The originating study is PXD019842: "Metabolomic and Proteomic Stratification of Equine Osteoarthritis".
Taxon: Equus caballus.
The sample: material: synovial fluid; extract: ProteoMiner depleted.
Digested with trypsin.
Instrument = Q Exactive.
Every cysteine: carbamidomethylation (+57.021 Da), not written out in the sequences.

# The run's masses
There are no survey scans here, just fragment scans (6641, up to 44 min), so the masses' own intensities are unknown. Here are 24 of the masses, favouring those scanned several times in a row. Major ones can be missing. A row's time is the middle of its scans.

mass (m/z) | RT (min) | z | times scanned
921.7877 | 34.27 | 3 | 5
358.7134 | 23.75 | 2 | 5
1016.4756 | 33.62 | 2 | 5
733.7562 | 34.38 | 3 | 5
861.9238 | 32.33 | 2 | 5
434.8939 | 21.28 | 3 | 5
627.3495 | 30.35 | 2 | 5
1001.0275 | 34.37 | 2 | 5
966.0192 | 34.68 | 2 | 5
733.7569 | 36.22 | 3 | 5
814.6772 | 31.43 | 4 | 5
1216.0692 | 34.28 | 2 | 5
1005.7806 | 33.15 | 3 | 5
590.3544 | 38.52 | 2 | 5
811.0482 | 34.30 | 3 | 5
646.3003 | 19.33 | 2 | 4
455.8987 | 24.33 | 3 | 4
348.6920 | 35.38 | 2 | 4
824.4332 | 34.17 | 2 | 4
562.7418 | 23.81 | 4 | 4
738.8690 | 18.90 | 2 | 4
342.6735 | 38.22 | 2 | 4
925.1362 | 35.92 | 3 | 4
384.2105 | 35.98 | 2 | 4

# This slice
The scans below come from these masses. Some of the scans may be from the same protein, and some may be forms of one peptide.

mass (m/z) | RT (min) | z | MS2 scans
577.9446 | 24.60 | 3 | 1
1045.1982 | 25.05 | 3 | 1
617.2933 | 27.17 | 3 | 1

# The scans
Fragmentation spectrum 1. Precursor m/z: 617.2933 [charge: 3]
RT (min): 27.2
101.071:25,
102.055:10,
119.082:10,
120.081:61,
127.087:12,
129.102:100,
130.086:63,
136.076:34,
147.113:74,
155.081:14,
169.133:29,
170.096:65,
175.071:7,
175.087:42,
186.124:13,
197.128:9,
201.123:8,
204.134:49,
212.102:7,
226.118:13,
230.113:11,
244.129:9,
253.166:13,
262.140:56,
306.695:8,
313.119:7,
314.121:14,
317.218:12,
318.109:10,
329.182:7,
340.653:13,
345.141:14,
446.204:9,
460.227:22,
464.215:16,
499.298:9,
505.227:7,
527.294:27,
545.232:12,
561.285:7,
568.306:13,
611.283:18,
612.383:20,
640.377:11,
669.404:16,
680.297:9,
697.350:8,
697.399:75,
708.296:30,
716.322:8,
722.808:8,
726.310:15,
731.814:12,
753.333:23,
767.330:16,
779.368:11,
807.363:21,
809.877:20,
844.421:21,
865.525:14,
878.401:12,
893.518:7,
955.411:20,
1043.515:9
ID: DSGREYVAQFEASALGK and a sodium ion in place of a proton (+21.982 Da), position not fixed by the fragments - 90%
Protein: Apolipoprotein A-I (APOA1, A0A9L0RR06)
Fragment annotation: 101.071 imm Q; 102.055 imm E; 120.081 imm F; 129.102 y1-H2O; 130.086 y1-NH3; 136.076 imm Y; 147.113 y1; 175.071 a2; 186.124 y2-H2O; 204.134 y2; 212.102 int. ASA-H2O; 230.113 int. ASA; 317.218 y3; 329.182 int. SALG; 545.232 b5; 680.297 a6; 697.350 y7; 708.296 b6; 722.808 b13-H2O^2+; 731.814 b13^2+; 767.330 b14^2+; 779.368 a7; 807.363 b7; 844.421 y8; 878.401 b8; 1043.515 y10

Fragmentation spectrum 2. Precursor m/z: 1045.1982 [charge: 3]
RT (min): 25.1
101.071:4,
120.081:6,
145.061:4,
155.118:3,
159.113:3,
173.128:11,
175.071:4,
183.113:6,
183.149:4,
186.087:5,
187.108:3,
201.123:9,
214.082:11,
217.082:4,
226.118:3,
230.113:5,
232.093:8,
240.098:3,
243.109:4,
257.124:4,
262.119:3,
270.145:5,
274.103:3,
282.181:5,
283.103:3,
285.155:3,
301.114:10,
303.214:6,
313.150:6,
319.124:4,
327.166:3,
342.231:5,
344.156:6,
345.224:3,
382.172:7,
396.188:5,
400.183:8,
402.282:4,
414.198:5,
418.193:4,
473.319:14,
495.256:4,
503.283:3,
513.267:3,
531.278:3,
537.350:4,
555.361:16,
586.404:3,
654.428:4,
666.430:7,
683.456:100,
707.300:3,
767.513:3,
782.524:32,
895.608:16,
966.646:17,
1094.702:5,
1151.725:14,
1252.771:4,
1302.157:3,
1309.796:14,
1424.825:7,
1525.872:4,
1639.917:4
ID: LSSGSVSETQNFEQNTDGTGQAIVPIAVRK - 99%
Protein: C4a anaphylatoxin (LOC100059239, A0A9L0R7H5)
Fragment annotation: 101.071 imm Q; 120.081 imm F; 145.061 int. SG; 159.113 int. SV-CO; 173.128 a2; 175.071 int. SS; 183.113 b2-H2O; 186.087 int. GQ; 187.108 int. SV; 201.123 b2; 214.082 int. SSG-H2O; 217.082 int. SE; 230.113 int. TQ; 232.093 int. SSG; 243.109 int. QN; 257.124 int. GQA; 262.119 int. NF; 270.145 b3-H2O; 274.103 int. TDG; 282.181 int. PIA; 303.214 y2; 319.124 int. SSGS; 327.166 b4-H2O; 342.231 y6^2+; 344.156 int. TQN; 402.282 y3; 414.198 b5-H2O; 473.319 y4; 503.283 a6; 513.267 b6-H2O; 531.278 b6; 537.350 int. PIAVR; 586.404 y5; 666.430 y6-NH3; 683.456 y6; 782.524 y7; 895.608 y8; 966.646 y9; 1094.702 y10; 1151.725 y11; 1252.771 y12; 1302.157 y24^2+; 1309.796 y13; 1424.825 y14; 1525.872 y15; 1639.917 y16

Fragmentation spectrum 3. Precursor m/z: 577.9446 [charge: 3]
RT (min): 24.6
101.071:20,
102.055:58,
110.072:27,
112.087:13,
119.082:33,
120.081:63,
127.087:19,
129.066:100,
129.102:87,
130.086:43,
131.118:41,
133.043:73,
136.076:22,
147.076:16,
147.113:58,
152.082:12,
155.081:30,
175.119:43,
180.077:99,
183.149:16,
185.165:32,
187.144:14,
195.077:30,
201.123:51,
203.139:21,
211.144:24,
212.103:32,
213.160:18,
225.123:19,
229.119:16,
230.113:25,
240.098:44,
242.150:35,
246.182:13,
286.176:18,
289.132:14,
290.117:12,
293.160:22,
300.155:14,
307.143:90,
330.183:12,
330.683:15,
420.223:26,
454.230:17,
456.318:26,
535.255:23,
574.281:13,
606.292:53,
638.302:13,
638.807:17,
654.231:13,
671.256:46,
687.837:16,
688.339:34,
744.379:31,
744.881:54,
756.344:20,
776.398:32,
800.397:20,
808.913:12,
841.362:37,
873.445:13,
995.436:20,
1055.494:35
ID: EQCDRLGPGIADLCK - 99%
Protein: Prosaposin (PSAP, F6YQM5)
Fragment annotation: 101.071 imm Q; 102.055 a1; 112.087 imm R-NH3; 129.102 y1-H2O; 130.086 y1-NH3; 133.043 imm C(cam); 147.113 y1; 212.103 int. GPG; 230.113 a2; 240.098 b2-H2O; 242.150 int. GIA; 289.132 y2-H2O; 290.117 y2-NH3; 300.155 int. IAD; 307.143 y2; 420.223 y3; 454.230 int. PGIAD; 535.255 y4; 606.292 y5; 671.256 b5-H2O; 776.398 y7; 841.362 b7-H2O; 873.445 y8; 995.436 b9-H2O

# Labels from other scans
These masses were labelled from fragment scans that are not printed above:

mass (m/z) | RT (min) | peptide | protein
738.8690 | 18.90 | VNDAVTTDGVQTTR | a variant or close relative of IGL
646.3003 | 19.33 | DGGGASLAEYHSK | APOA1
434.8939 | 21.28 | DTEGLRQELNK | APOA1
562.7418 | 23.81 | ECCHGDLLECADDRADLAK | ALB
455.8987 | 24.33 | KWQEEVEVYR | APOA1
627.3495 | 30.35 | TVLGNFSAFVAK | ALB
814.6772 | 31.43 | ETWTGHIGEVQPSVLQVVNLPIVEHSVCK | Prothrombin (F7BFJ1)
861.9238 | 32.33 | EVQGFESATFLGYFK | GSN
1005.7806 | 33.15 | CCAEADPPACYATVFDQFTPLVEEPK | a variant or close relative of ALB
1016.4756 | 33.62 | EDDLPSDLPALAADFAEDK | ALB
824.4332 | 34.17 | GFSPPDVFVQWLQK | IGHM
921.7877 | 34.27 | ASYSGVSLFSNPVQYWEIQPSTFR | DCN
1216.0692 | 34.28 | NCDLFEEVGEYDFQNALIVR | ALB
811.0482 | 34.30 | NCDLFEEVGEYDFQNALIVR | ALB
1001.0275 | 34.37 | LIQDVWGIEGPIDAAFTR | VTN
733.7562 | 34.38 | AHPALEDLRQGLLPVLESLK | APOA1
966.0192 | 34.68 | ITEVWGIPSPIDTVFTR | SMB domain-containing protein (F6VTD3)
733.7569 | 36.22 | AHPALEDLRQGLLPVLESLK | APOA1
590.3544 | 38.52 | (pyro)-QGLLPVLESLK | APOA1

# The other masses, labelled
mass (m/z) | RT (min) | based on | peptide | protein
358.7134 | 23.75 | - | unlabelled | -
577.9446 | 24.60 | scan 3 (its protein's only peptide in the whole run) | EQCDRLGPGIADLCK | PSAP (rests on one peptide)
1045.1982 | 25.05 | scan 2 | LSSGSVSETQNFEQNTDGTGQAIVPIAVRK | C4a anaphylatoxin (A0A9L0R7H5)
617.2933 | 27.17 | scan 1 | DSGREYVAQFEASALGK with a sodium ion in place of a proton (+21.982 Da); the site is not settled | APOA1
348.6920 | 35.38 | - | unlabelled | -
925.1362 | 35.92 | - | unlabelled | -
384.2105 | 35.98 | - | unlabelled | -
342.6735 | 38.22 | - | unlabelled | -